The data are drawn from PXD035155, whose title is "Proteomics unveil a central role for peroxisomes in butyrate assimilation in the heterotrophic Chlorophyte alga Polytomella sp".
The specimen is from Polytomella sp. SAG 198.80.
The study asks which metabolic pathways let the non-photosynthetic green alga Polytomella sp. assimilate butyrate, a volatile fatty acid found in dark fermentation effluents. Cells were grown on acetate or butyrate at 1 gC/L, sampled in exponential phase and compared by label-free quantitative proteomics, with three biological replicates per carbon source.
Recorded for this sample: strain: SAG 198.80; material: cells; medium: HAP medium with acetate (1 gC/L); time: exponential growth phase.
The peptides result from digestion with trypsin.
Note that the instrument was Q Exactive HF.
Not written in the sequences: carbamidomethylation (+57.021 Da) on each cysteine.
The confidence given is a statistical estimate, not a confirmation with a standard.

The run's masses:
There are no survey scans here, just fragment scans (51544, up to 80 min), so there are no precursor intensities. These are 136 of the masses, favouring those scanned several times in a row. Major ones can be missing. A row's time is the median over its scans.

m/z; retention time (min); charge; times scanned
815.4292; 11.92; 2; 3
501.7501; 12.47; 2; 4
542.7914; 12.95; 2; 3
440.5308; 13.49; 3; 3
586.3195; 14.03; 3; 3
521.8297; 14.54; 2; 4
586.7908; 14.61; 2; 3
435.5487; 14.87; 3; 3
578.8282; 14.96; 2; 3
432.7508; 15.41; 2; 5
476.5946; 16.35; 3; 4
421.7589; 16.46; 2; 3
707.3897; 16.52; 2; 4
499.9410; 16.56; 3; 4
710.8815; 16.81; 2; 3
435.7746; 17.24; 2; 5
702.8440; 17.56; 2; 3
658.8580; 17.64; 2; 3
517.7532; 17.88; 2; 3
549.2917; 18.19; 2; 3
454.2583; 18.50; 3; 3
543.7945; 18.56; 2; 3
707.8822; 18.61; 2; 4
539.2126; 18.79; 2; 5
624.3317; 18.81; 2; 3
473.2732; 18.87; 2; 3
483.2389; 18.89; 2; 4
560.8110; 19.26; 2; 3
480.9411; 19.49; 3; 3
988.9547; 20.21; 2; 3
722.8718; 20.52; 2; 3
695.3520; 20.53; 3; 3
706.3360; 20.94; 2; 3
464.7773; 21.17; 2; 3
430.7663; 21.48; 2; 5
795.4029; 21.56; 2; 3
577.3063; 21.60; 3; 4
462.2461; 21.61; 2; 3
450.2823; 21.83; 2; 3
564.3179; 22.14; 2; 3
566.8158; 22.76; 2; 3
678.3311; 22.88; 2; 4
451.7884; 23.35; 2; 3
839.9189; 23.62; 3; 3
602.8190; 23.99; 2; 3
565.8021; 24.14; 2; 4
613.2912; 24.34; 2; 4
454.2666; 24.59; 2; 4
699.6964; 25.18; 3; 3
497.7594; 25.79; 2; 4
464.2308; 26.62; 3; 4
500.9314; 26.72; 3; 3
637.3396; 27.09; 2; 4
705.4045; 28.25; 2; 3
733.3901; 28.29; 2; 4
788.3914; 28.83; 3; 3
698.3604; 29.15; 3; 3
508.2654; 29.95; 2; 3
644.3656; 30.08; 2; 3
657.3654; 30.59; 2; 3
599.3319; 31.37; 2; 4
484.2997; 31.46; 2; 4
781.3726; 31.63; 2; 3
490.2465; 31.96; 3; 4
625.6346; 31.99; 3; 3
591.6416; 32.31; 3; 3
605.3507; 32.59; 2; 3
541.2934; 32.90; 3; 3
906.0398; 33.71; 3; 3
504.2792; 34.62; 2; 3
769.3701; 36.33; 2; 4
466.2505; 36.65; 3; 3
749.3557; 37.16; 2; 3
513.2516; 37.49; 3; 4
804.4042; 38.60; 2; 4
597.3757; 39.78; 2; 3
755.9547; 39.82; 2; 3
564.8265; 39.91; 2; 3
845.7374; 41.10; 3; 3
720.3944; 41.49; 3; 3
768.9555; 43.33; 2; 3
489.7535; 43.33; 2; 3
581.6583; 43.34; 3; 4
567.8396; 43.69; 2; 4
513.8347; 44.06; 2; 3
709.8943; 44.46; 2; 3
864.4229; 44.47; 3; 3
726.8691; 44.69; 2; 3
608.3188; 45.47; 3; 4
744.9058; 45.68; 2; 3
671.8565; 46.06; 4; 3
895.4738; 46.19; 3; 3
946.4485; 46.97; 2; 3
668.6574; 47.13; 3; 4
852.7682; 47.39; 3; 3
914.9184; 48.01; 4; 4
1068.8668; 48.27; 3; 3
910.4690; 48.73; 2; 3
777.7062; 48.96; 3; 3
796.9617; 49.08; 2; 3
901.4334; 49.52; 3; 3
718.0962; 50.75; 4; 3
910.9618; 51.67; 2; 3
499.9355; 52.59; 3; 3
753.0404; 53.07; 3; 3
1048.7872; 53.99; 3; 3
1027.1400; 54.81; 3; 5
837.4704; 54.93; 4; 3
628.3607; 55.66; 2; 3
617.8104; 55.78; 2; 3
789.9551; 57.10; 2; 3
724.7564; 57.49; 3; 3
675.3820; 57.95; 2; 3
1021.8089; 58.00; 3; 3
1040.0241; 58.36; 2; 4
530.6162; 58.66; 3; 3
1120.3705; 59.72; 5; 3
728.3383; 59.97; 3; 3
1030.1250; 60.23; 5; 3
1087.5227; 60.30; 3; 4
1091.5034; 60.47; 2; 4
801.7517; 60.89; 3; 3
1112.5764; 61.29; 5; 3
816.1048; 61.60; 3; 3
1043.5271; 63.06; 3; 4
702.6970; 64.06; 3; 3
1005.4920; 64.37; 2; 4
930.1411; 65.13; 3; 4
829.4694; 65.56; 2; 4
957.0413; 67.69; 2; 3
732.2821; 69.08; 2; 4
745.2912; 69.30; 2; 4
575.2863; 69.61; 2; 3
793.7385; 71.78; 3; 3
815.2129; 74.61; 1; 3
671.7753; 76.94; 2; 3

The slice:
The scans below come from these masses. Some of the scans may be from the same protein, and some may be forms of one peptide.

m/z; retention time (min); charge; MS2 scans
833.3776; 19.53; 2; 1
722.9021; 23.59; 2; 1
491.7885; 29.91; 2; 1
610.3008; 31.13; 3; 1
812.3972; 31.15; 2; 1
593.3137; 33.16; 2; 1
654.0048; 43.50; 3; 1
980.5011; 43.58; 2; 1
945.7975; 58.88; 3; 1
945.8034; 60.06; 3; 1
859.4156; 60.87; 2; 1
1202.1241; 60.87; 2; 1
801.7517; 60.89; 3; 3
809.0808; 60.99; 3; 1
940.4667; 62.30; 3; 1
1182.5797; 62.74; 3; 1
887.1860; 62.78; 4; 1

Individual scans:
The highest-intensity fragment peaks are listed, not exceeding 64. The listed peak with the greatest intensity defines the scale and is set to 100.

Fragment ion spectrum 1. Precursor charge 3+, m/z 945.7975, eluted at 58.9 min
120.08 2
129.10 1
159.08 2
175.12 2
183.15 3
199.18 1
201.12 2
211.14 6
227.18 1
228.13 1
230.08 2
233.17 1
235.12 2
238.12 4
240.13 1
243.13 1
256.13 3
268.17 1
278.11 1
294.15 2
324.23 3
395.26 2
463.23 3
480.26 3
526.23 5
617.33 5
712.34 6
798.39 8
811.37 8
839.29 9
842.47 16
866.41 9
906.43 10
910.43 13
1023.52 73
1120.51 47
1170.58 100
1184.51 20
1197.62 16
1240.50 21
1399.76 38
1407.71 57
Putative IDs:
1) DNVPFHTVIFPASLIGTGEQWTMM[Oxidation]K - moderate, 80%
2) DNVPFHTVIFPASLIGTGEQWTM[Oxidation]MK - very low, 10%
Too few site-determining ions to place the modification firmly.
Annotated peaks for the first candidate:
120.08	immonium F
129.10	y1-H2O
199.18	internal-LI-CO
201.12	internal-TV
227.18	internal-LI
230.08	b2
238.12	internal-PAS-H2O
256.13	internal-PAS
294.15	y2
526.23	y4
811.37	b7
910.43	b8
1023.52	b9
1120.51	y10-CH4SO
1170.58	b10
1184.51	y10
1407.71	b13-H2O

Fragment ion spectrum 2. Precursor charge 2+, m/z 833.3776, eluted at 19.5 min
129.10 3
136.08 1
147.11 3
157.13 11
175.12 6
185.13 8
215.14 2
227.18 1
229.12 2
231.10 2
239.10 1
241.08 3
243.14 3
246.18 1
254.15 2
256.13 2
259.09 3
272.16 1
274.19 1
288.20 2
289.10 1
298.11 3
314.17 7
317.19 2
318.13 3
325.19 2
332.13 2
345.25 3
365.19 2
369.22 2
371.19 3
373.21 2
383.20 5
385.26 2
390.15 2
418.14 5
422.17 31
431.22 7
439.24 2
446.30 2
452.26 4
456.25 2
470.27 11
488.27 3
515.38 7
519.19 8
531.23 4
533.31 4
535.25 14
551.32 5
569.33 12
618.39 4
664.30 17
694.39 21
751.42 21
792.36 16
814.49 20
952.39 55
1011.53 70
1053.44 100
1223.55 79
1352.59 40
Putative IDs:
1) ALEEGLTCQEICDK - very high, 99%
Annotated peaks:
129.10	y1-H2O
147.11	y1
157.13	a2
185.13	b2
215.14	internal-LT
231.10	internal-EE-CO
241.08	internal-EE-H2O
243.14	internal-LE
254.15	internal-GLT-H2O
259.09	internal-EE
272.16	internal-GLT
289.10	internal-CQ
314.17	b3
371.19	internal-QEI
422.17	y3
531.23	internal-CQEI
535.25	y4
664.30	y5
792.36	y6
952.39	y7
1053.44	y8
1223.55	y10
1352.59	y11

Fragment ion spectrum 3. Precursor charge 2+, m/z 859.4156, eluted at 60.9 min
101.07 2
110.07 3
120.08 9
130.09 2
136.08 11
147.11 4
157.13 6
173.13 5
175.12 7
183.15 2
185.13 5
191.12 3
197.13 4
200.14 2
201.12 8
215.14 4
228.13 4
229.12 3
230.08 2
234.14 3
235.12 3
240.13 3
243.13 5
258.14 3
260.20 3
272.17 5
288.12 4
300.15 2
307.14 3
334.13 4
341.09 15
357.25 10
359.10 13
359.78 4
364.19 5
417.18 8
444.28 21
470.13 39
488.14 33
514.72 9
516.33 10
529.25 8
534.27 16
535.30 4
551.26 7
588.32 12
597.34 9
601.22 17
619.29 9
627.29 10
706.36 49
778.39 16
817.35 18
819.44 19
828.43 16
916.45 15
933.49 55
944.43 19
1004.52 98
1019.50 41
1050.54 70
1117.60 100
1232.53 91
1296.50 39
Putative IDs:
1) CN[Ammonia-loss]TELLANLGNFVNR - moderate, 75%
2) something else - very low, 25%
Annotated peaks:
120.08	immonium F
157.13	internal-LA-CO
175.12	y1
185.13	internal-LA
200.14	internal-NL-CO
215.14	internal-EL-CO
228.13	internal-NL
243.13	internal-EL
341.09	b3-H2O
359.10	b3
470.13	b4-H2O
488.14	b4
535.30	y4
601.22	b5
706.36	y6
819.44	y7
916.45	y8-NH3
933.49	y8
1004.52	y9
1117.60	y10

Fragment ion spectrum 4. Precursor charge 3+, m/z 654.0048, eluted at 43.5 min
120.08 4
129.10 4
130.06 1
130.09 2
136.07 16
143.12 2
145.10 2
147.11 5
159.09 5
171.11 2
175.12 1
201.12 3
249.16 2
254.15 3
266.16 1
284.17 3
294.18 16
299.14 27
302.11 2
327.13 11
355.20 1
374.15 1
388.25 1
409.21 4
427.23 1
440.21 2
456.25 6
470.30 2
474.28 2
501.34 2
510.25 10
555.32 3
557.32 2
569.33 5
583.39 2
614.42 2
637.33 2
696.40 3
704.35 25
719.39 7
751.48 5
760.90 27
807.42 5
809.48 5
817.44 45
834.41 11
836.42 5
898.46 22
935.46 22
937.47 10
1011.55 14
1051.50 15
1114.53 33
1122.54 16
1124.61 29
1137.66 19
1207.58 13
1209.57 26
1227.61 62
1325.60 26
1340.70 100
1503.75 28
Putative IDs:
1) YYLLSIRPELSDTDFK - very high, 99%
Annotated peaks:
120.08	immonium F
129.10	y1-H2O
130.09	y1-NH3
136.07	immonium Y
147.11	y1
294.18	y2
299.14	a2
327.13	b2
409.21	y3
440.21	b3
470.30	internal-LSIR
510.25	y4
704.35	y12 2+
760.90	y13 2+
817.44	y14 2+
1207.58	y10
1503.75	y13-NH3
Looks chimeric with: AVSDALHLLGALK (2+, m/z 654.38): b2 171.11, y4 388.25, y5 501.34, y6 614.42, y7 751.48, y11 1137.66

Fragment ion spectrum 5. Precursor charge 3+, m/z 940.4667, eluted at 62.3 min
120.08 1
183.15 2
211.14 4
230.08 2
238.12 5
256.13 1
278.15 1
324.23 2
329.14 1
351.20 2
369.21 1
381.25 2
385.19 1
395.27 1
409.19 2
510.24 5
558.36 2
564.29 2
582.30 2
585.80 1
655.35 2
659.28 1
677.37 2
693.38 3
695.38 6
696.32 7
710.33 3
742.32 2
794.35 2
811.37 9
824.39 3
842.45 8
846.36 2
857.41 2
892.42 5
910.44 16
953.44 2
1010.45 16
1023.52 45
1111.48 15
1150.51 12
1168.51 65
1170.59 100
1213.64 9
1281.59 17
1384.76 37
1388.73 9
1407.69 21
Putative IDs:
1) DNVPFHTVIFPASLIGTGEQWTMMK - very high, 99%
Annotated peaks:
120.08	immonium F
230.08	b2
238.12	internal-PAS-H2O
256.13	internal-PAS
278.15	y2
329.14	b3
369.21	internal-PASL
409.19	y3
510.24	y4
582.30	internal-PFHTV
585.80	b10 2+
695.38	internal-PFHTVI
696.32	y5
710.33	b6
794.35	b7-NH3
811.37	b7
892.42	b8-H2O
910.44	b8
1010.45	y8
1023.52	b9
1111.48	y9
1150.51	y10-H2O
1168.51	y10
1170.59	b10
1281.59	y11
1407.69	b13-H2O

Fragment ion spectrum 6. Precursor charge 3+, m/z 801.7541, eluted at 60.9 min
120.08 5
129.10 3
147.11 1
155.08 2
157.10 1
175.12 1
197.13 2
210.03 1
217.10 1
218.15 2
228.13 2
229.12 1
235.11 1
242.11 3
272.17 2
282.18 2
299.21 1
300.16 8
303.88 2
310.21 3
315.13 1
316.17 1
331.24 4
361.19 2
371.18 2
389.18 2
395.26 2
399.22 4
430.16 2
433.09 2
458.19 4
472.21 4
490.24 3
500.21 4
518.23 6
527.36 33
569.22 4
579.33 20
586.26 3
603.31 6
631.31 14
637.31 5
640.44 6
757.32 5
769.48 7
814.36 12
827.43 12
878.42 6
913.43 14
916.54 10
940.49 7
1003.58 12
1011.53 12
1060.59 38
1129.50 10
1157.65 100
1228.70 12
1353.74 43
Putative IDs:
1) GVAENDIDVFSVPGSFELPVIAK - very high, 99%
Annotated peaks:
120.08	immonium F
129.10	a2
147.11	y1
155.08	internal-PG
157.10	b2
197.13	internal-VP
217.10	internal-FS-H2O
218.15	y2
228.13	b3
229.12	internal-DI
235.11	internal-FS
242.11	internal-PGS
300.16	internal-VAE
310.21	internal-LPV
315.13	internal-AEN
331.24	y3
389.18	internal-PGSF
430.16	internal-AEND
458.19	internal-NDID
518.23	internal-PGSFE
527.36	y5
569.22	b6-NH3
579.33	y11 2+
631.31	internal-PGSFEL
640.44	y6
769.48	y7
814.36	b8
913.43	b9
916.54	y8
1003.58	y9
1060.59	y10
1157.65	y11

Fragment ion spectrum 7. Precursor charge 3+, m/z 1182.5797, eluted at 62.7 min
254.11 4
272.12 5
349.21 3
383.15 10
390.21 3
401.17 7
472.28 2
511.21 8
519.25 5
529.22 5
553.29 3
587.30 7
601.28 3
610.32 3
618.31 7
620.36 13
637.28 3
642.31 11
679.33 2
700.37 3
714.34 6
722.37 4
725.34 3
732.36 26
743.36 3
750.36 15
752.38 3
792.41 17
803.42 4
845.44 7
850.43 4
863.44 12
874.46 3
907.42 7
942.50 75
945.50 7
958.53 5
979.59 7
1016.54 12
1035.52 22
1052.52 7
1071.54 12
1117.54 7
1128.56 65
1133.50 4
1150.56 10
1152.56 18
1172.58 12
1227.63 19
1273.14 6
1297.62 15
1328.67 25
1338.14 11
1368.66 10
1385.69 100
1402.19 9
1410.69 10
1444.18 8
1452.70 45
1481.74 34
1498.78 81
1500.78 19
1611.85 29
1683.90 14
Putative IDs:
1) [Acetyl]-AGTEQLTEEQIAEFKEAFALFDKDGDGTITTK - very high, 99%
Annotated peaks:
254.11	b3-H2O
272.12	b3
349.21	y3
383.15	b4-H2O
401.17	b4
511.21	b5-H2O
529.22	b5
620.36	y6
642.31	b6
725.34	b7-H2O
732.36	y14-H2O 2+
743.36	b7
792.41	y8
850.43	y16 2+
907.42	y9
1035.52	y10
1052.52	y19 2+
1150.56	y11
1152.56	y21 2+
1273.14	y23 2+
1297.62	y12
1328.67	y24-H2O 2+
1368.66	b24-H2O 2+
1402.19	y25 2+
1410.69	y13
1444.18	y26-NH3 2+
1452.70	y26 2+
1481.74	y14
Looks chimeric with: YDLSSLAILGTVGEPINVEGWK (2+, m/z 1181.12): y3 390.21, y4 519.25, b6 679.33, b7 750.36, y7 845.44, b8 863.44, y8 942.50, y9 1071.54, y10 1128.56, y11 1227.63, y13 1385.69, y14 1498.78

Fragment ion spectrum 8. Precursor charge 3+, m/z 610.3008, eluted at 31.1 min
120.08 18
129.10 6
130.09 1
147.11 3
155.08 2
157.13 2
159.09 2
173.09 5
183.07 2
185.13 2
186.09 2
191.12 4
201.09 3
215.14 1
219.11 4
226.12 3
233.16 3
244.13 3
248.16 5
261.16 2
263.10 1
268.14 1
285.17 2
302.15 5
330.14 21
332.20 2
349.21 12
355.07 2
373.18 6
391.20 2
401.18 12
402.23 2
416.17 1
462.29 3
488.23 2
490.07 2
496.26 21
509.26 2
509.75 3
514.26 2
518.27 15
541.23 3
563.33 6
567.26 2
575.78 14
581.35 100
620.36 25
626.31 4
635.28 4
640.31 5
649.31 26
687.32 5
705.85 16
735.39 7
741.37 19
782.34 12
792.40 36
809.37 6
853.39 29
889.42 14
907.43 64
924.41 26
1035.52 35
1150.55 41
Relative to scan 7, this peptide measures about 1716.84 Da lighter. The peaks in common include that scan's y3, y6, y8, y9, y10 and y11.
Putative IDs:
1) EAFALFDKDGDGTITTK - very high, 99%
Annotated peaks:
120.08	immonium F
129.10	y1-H2O
130.09	y1-NH3
147.11	y1
157.13	internal-AL-CO
173.09	a2
183.07	b2-H2O
185.13	internal-AL
191.12	internal-AF-CO
201.09	b2
215.14	internal-TI
219.11	internal-AF
233.16	internal-LF-CO
244.13	internal-DK
248.16	y2
261.16	internal-LF
263.10	internal-FD
330.14	b3-H2O
332.20	internal-FAL
349.21	y3
391.20	internal-FDK
401.18	b4-H2O
416.17	internal-DKDG
462.29	y4
509.26	y10-H2O 2+
509.75	y10-NH3 2+
514.26	b5-H2O
518.27	y10 2+
563.33	y5
567.26	y11-NH3 2+
575.78	y11 2+
620.36	y6
640.31	y12-H2O 2+
649.31	y12 2+
705.85	y13 2+
735.39	y7
741.37	y14 2+
792.40	y8
889.42	y9-H2O
907.43	y9
1035.52	y10
1150.55	y11

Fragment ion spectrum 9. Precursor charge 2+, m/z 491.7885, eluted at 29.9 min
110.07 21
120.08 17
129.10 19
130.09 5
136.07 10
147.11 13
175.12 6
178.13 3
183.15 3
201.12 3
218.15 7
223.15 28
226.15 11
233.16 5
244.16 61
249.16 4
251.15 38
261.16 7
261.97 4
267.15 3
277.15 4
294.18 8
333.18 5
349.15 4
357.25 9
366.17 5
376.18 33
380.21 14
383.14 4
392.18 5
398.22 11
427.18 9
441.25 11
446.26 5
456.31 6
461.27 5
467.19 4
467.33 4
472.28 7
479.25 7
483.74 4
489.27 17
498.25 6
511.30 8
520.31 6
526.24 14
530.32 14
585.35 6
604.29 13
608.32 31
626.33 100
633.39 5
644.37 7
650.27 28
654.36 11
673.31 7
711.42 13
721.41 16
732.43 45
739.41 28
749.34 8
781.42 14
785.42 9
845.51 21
Putative IDs:
1) HLFLDLPK - very high, 99%
Annotated peaks:
110.07	immonium H
120.08	immonium F
129.10	y1-H2O
130.09	y1-NH3
147.11	y1
223.15	a2
226.15	y2-H2O
233.16	internal-LF-CO
244.16	y2
251.15	b2
261.16	internal-LF
357.25	y3
376.18	internal-FLD
380.21	b3-H2O
398.22	b3
489.27	internal-LFLD
511.30	b4
585.35	y5
608.32	b5-H2O
626.33	b5
732.43	y6
739.41	b6
845.51	y7

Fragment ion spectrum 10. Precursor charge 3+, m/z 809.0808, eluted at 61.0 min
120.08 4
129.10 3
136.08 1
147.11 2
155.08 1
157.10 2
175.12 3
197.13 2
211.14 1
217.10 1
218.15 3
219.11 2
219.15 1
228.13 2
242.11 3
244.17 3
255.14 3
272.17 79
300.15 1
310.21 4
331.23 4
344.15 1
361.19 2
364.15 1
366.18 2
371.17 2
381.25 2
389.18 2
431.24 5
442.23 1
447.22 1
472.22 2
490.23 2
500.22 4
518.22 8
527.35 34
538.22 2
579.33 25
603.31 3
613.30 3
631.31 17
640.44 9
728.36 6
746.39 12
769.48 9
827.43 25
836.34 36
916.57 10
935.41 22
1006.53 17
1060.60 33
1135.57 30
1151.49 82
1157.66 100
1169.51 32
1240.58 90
Compared with scan 6, the neutral mass is about 21.98 Da heavier. Shared peaks include that scan's y2, y3, y5, y6, y7, y10, y11 and y11 2+. Shifted by that mass: scan 6's b8 to 836.34, b9 to 935.41.
Putative IDs:
1) GVAENDIDVFSVPGSFELPVIAK plus a sodium ion in place of a proton (+21.982 Da), site not determined - high, 90%
Annotated peaks:
120.08	immonium F
129.10	a2
147.11	y1
155.08	internal-PG
157.10	b2
197.13	internal-VP
211.14	internal-LP
218.15	y2
228.13	b3
242.11	internal-PGS
310.21	internal-LPV
331.23	y3
364.15	internal-SFE
381.25	internal-PVIA
389.18	internal-PGSF
518.22	internal-PGSFE
527.35	y5
579.33	y11 2+
631.31	internal-PGSFEL
640.44	y6
769.48	y7
836.34	b8
935.41	b9
1060.60	y10
1151.49	b11-H2O
1157.66	y11
1169.51	b11

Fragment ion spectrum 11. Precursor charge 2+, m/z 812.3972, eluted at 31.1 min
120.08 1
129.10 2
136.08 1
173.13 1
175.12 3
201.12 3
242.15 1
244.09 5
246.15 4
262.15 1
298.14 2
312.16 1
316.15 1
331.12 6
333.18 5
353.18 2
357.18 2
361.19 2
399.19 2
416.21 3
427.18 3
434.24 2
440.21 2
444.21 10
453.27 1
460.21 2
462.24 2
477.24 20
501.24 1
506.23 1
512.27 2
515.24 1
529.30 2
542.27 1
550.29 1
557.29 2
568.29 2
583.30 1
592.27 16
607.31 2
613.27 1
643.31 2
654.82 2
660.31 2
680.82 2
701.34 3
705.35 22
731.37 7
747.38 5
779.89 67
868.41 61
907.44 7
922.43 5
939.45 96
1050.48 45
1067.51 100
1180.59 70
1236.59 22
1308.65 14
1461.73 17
Putative IDs:
1) LSDQLQAYIDNTSR - very high, 99%
Annotated peaks:
136.08	immonium Y
173.13	a2
175.12	y1
201.12	b2
242.15	internal-QL
244.09	internal-DQ
262.15	y2
298.14	b3-H2O
316.15	b3
331.12	internal-SDQ
357.18	internal-DQL
416.21	a4
427.18	b4-NH3
444.21	b4
460.21	y4-NH3
477.24	y4
529.30	a5
557.29	b5
592.27	y5
705.35	y6
868.41	y7
939.45	y8
1050.48	y9-NH3
1067.51	y9
1180.59	y10
1308.65	y11

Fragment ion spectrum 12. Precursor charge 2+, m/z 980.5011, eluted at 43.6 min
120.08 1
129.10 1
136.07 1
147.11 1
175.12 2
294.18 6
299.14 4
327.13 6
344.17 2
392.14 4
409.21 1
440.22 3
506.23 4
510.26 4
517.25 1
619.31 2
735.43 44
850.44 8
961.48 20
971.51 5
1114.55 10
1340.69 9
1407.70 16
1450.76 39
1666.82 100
The same neutral mass as scan 4, in a different charge state and at about the same time. Recurring here: that scan's b2, b3, y1, y2, y3 and y4.
Putative IDs:
1) YYLLSIRPELSDTDFK - high, 90%
Annotated peaks:
120.08	immonium F
129.10	y1-H2O
136.07	immonium Y
147.11	y1
294.18	y2
299.14	a2
327.13	b2
409.21	y3
440.22	b3
510.26	y4
517.25	y9-H2O 2+
971.51	parent-H2O 2+
1407.70	y12
1450.76	b12
1666.82	b14

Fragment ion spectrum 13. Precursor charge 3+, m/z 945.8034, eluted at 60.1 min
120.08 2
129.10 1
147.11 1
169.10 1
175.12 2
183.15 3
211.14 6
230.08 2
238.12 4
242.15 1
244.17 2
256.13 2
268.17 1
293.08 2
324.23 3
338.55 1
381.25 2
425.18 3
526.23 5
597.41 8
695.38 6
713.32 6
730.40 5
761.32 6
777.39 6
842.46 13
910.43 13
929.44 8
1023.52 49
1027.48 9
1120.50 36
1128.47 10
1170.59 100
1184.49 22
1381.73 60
Against scan 5, the neutral mass is about 16.01 Da heavier. The peaks in common include that scan's b2, b8, b9 and b10.
Putative IDs:
1) DNVPFHTVIFPASLIGTGEQWTMM[Oxidation]K - low, 50%
2) DNVPFHTVIFPASLIGTGEQWTM[Oxidation]MK - low, 40%
Too few site-determining ions to place the modification firmly.
Annotated peaks for the first candidate:
120.08	immonium F
129.10	y1-H2O
147.11	y1
169.10	internal-PA
230.08	b2
238.12	internal-PAS-H2O
256.13	internal-PAS
425.18	y3
526.23	y4
695.38	internal-PFHTVI
910.43	b8
1023.52	b9
1120.50	y10-CH4SO
1170.59	b10
1184.49	y10

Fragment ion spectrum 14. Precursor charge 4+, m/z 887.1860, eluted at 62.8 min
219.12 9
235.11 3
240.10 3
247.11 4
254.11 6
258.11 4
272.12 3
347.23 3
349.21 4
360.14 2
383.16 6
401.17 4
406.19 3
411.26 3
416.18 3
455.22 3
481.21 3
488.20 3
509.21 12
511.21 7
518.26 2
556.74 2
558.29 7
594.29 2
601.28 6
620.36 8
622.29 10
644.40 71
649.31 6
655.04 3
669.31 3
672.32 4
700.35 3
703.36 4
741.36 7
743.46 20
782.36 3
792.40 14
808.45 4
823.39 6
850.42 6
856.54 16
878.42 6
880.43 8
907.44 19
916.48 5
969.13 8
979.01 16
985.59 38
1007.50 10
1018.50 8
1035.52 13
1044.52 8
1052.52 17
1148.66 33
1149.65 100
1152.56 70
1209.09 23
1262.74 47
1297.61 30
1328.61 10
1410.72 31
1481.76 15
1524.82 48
Same neutral mass as scan 7, at another charge and at about the same time. The peaks in common include that scan's y9, y10, y12, y13, y14, y16 2+, y19 2+ and y21 2+.
Putative IDs:
1) [Acetyl]-AGTEQLTEEQIAEFKEAFALFDKDGDGTITTK - high, 90%
Annotated peaks:
254.11	b3-H2O
272.12	b3
349.21	y3
360.14	internal-TEE
383.16	b4-H2O
401.17	b4
416.18	internal-GTEQ
488.20	internal-TEEQ
511.21	b5-H2O
518.26	y10 2+
620.36	y6
649.31	y12 2+
741.36	y14 2+
792.40	y8
850.42	y16 2+
880.43	b23 3+
907.44	y9
979.01	y18 2+
1018.50	y10-NH3
1035.52	y10
1052.52	y19 2+
1152.56	y21 2+
1209.09	y22 2+
1297.61	y12
1410.72	y13
1481.76	y14

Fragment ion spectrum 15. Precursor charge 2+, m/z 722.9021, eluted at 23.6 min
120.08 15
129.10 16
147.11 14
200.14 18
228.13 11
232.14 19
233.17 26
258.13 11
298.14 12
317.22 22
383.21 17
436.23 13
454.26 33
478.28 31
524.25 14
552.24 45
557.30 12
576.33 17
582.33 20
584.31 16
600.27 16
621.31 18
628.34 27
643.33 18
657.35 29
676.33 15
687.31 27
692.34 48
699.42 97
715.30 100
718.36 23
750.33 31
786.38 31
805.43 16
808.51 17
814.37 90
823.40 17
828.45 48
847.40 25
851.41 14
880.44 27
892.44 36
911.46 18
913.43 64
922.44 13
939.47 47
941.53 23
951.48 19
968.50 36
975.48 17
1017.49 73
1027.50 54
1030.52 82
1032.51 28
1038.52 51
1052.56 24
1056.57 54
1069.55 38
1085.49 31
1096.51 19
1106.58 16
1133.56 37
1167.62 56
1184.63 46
Putative IDs:
1) FLQDNKPWVAVK - high, 90%
Annotated peaks:
120.08	immonium F
129.10	y1-H2O
147.11	y1
233.17	a2
317.22	y3
584.31	y10-NH3 2+
600.27	b5-H2O
699.42	y6
1056.57	y9
1167.62	y10-NH3
1184.63	y10

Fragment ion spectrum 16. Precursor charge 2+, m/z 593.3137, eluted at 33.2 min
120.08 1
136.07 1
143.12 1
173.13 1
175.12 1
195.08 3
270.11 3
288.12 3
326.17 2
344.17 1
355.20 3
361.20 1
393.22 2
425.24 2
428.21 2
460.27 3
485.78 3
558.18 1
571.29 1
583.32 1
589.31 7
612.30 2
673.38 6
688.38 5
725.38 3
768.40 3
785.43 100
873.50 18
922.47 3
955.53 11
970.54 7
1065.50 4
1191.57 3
Putative IDs:
1) ETGIPVEVWR - very high, 99%
Annotated peaks:
175.12	y1
270.11	b3-H2O
288.12	b3
326.17	internal-PVE
344.17	y2-NH3
361.20	y2
393.22	y6 2+
425.24	internal-PVEV
460.27	y3
571.29	y4-H2O
589.31	y4
688.38	y5
768.40	y6-NH3
785.43	y6
955.53	y8

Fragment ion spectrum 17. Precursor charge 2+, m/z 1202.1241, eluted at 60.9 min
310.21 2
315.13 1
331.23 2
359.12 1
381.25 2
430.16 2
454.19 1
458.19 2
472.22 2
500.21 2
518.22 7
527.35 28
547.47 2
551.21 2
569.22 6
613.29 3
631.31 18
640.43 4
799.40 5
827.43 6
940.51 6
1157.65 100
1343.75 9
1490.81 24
The same neutral mass as scan 6, at another charge and at about the same time. Shared peaks include that scan's y3, y5, y6 and y11.
Putative IDs:
1) GVAENDIDVFSVPGSFELPVIAK - high, 90%
Annotated peaks:
310.21	internal-LPV
315.13	internal-AEN
331.23	y3
359.12	internal-END
381.25	internal-PVIA
430.16	internal-AEND
454.19	b5-NH3
458.19	internal-NDID
518.22	internal-PGSFE
527.35	y5
569.22	b6-NH3
631.31	internal-PGSFEL
640.43	y6
1157.65	y11
1343.75	y13
1490.81	y14

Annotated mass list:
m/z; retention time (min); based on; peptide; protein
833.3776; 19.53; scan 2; ALEEGLTCQEICDK; methionine--tRNA ligase (A0A7S0UYL9)
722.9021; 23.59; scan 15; FLQDNKPWVAVK; methionine--tRNA ligase (A0A7S0UYL9)
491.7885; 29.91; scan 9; HLFLDLPK; methionine--tRNA ligase (A0A7S0UYL9)
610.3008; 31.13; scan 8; EAFALFDKDGDGTITTK; EF-hand domain-containing protein (A0A6U0U086)
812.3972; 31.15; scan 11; LSDQLQAYIDNTSR; methionine--tRNA ligase (A0A7S0UYL9)
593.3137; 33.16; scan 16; ETGIPVEVWR; methionine--tRNA ligase (A0A7S0UYL9)
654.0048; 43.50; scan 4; YYLLSIRPELSDTDFK; methionine--tRNA ligase (A0A7S0UYL9)
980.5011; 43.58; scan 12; YYLLSIRPELSDTDFK; methionine--tRNA ligase (A0A7S0UYL9)
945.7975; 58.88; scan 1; DNVPFHTVIFPASLIGTGEQWTMM[Oxidation]K (site uncertain); methionine--tRNA ligase (A0A7S0UYL9)
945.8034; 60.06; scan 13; DNVPFHTVIFPASLIGTGEQWTMM[Oxidation]K (site uncertain); methionine--tRNA ligase (A0A7S0UYL9)
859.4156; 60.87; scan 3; CN[Ammonia-loss]TELLANLGNFVNR (uncertain); methionine--tRNA ligase (A0A7S0UYL9), if the peptide is right
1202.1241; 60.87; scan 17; GVAENDIDVFSVPGSFELPVIAK; 6,7-dimethyl-8-ribityllumazine synthase (A0A7S0UNH1)
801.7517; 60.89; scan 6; GVAENDIDVFSVPGSFELPVIAK; 6,7-dimethyl-8-ribityllumazine synthase (A0A7S0UNH1)
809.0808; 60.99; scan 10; GVAENDIDVFSVPGSFELPVIAK and a sodium ion in place of a proton (+21.982 Da), position not fixed by the fragments; 6,7-dimethyl-8-ribityllumazine synthase (A0A7S0UNH1)
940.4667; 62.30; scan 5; DNVPFHTVIFPASLIGTGEQWTMMK; methionine--tRNA ligase (A0A7S0UYL9)
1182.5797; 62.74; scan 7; [Acetyl]-AGTEQLTEEQIAEFKEAFALFDKDGDGTITTK; EF-hand domain-containing protein (A0A6U0U086)
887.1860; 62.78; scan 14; [Acetyl]-AGTEQLTEEQIAEFKEAFALFDKDGDGTITTK; EF-hand domain-containing protein (A0A6U0U086)

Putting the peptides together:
- Scans 1, 2, 4, 5, 9, 11, 12, 13, 15 and 16: 7 peptides of methionine--tRNA ligase (PPAR00522_LOCUS8870, A0A7S0UYL9, Polytomella parva). These scans cover residues 104-117, 231-252, 337-361, 391-416 and 502-513 of its 530 residues. Scan 3 may belong here too.
- Scans 7, 8 and 14: 2 peptides of EF-hand domain-containing protein (PPAR00522_LOCUS3499, A0A6U0U086, Polytomella parva). These scans cover residues 2-33 of its 152 residues.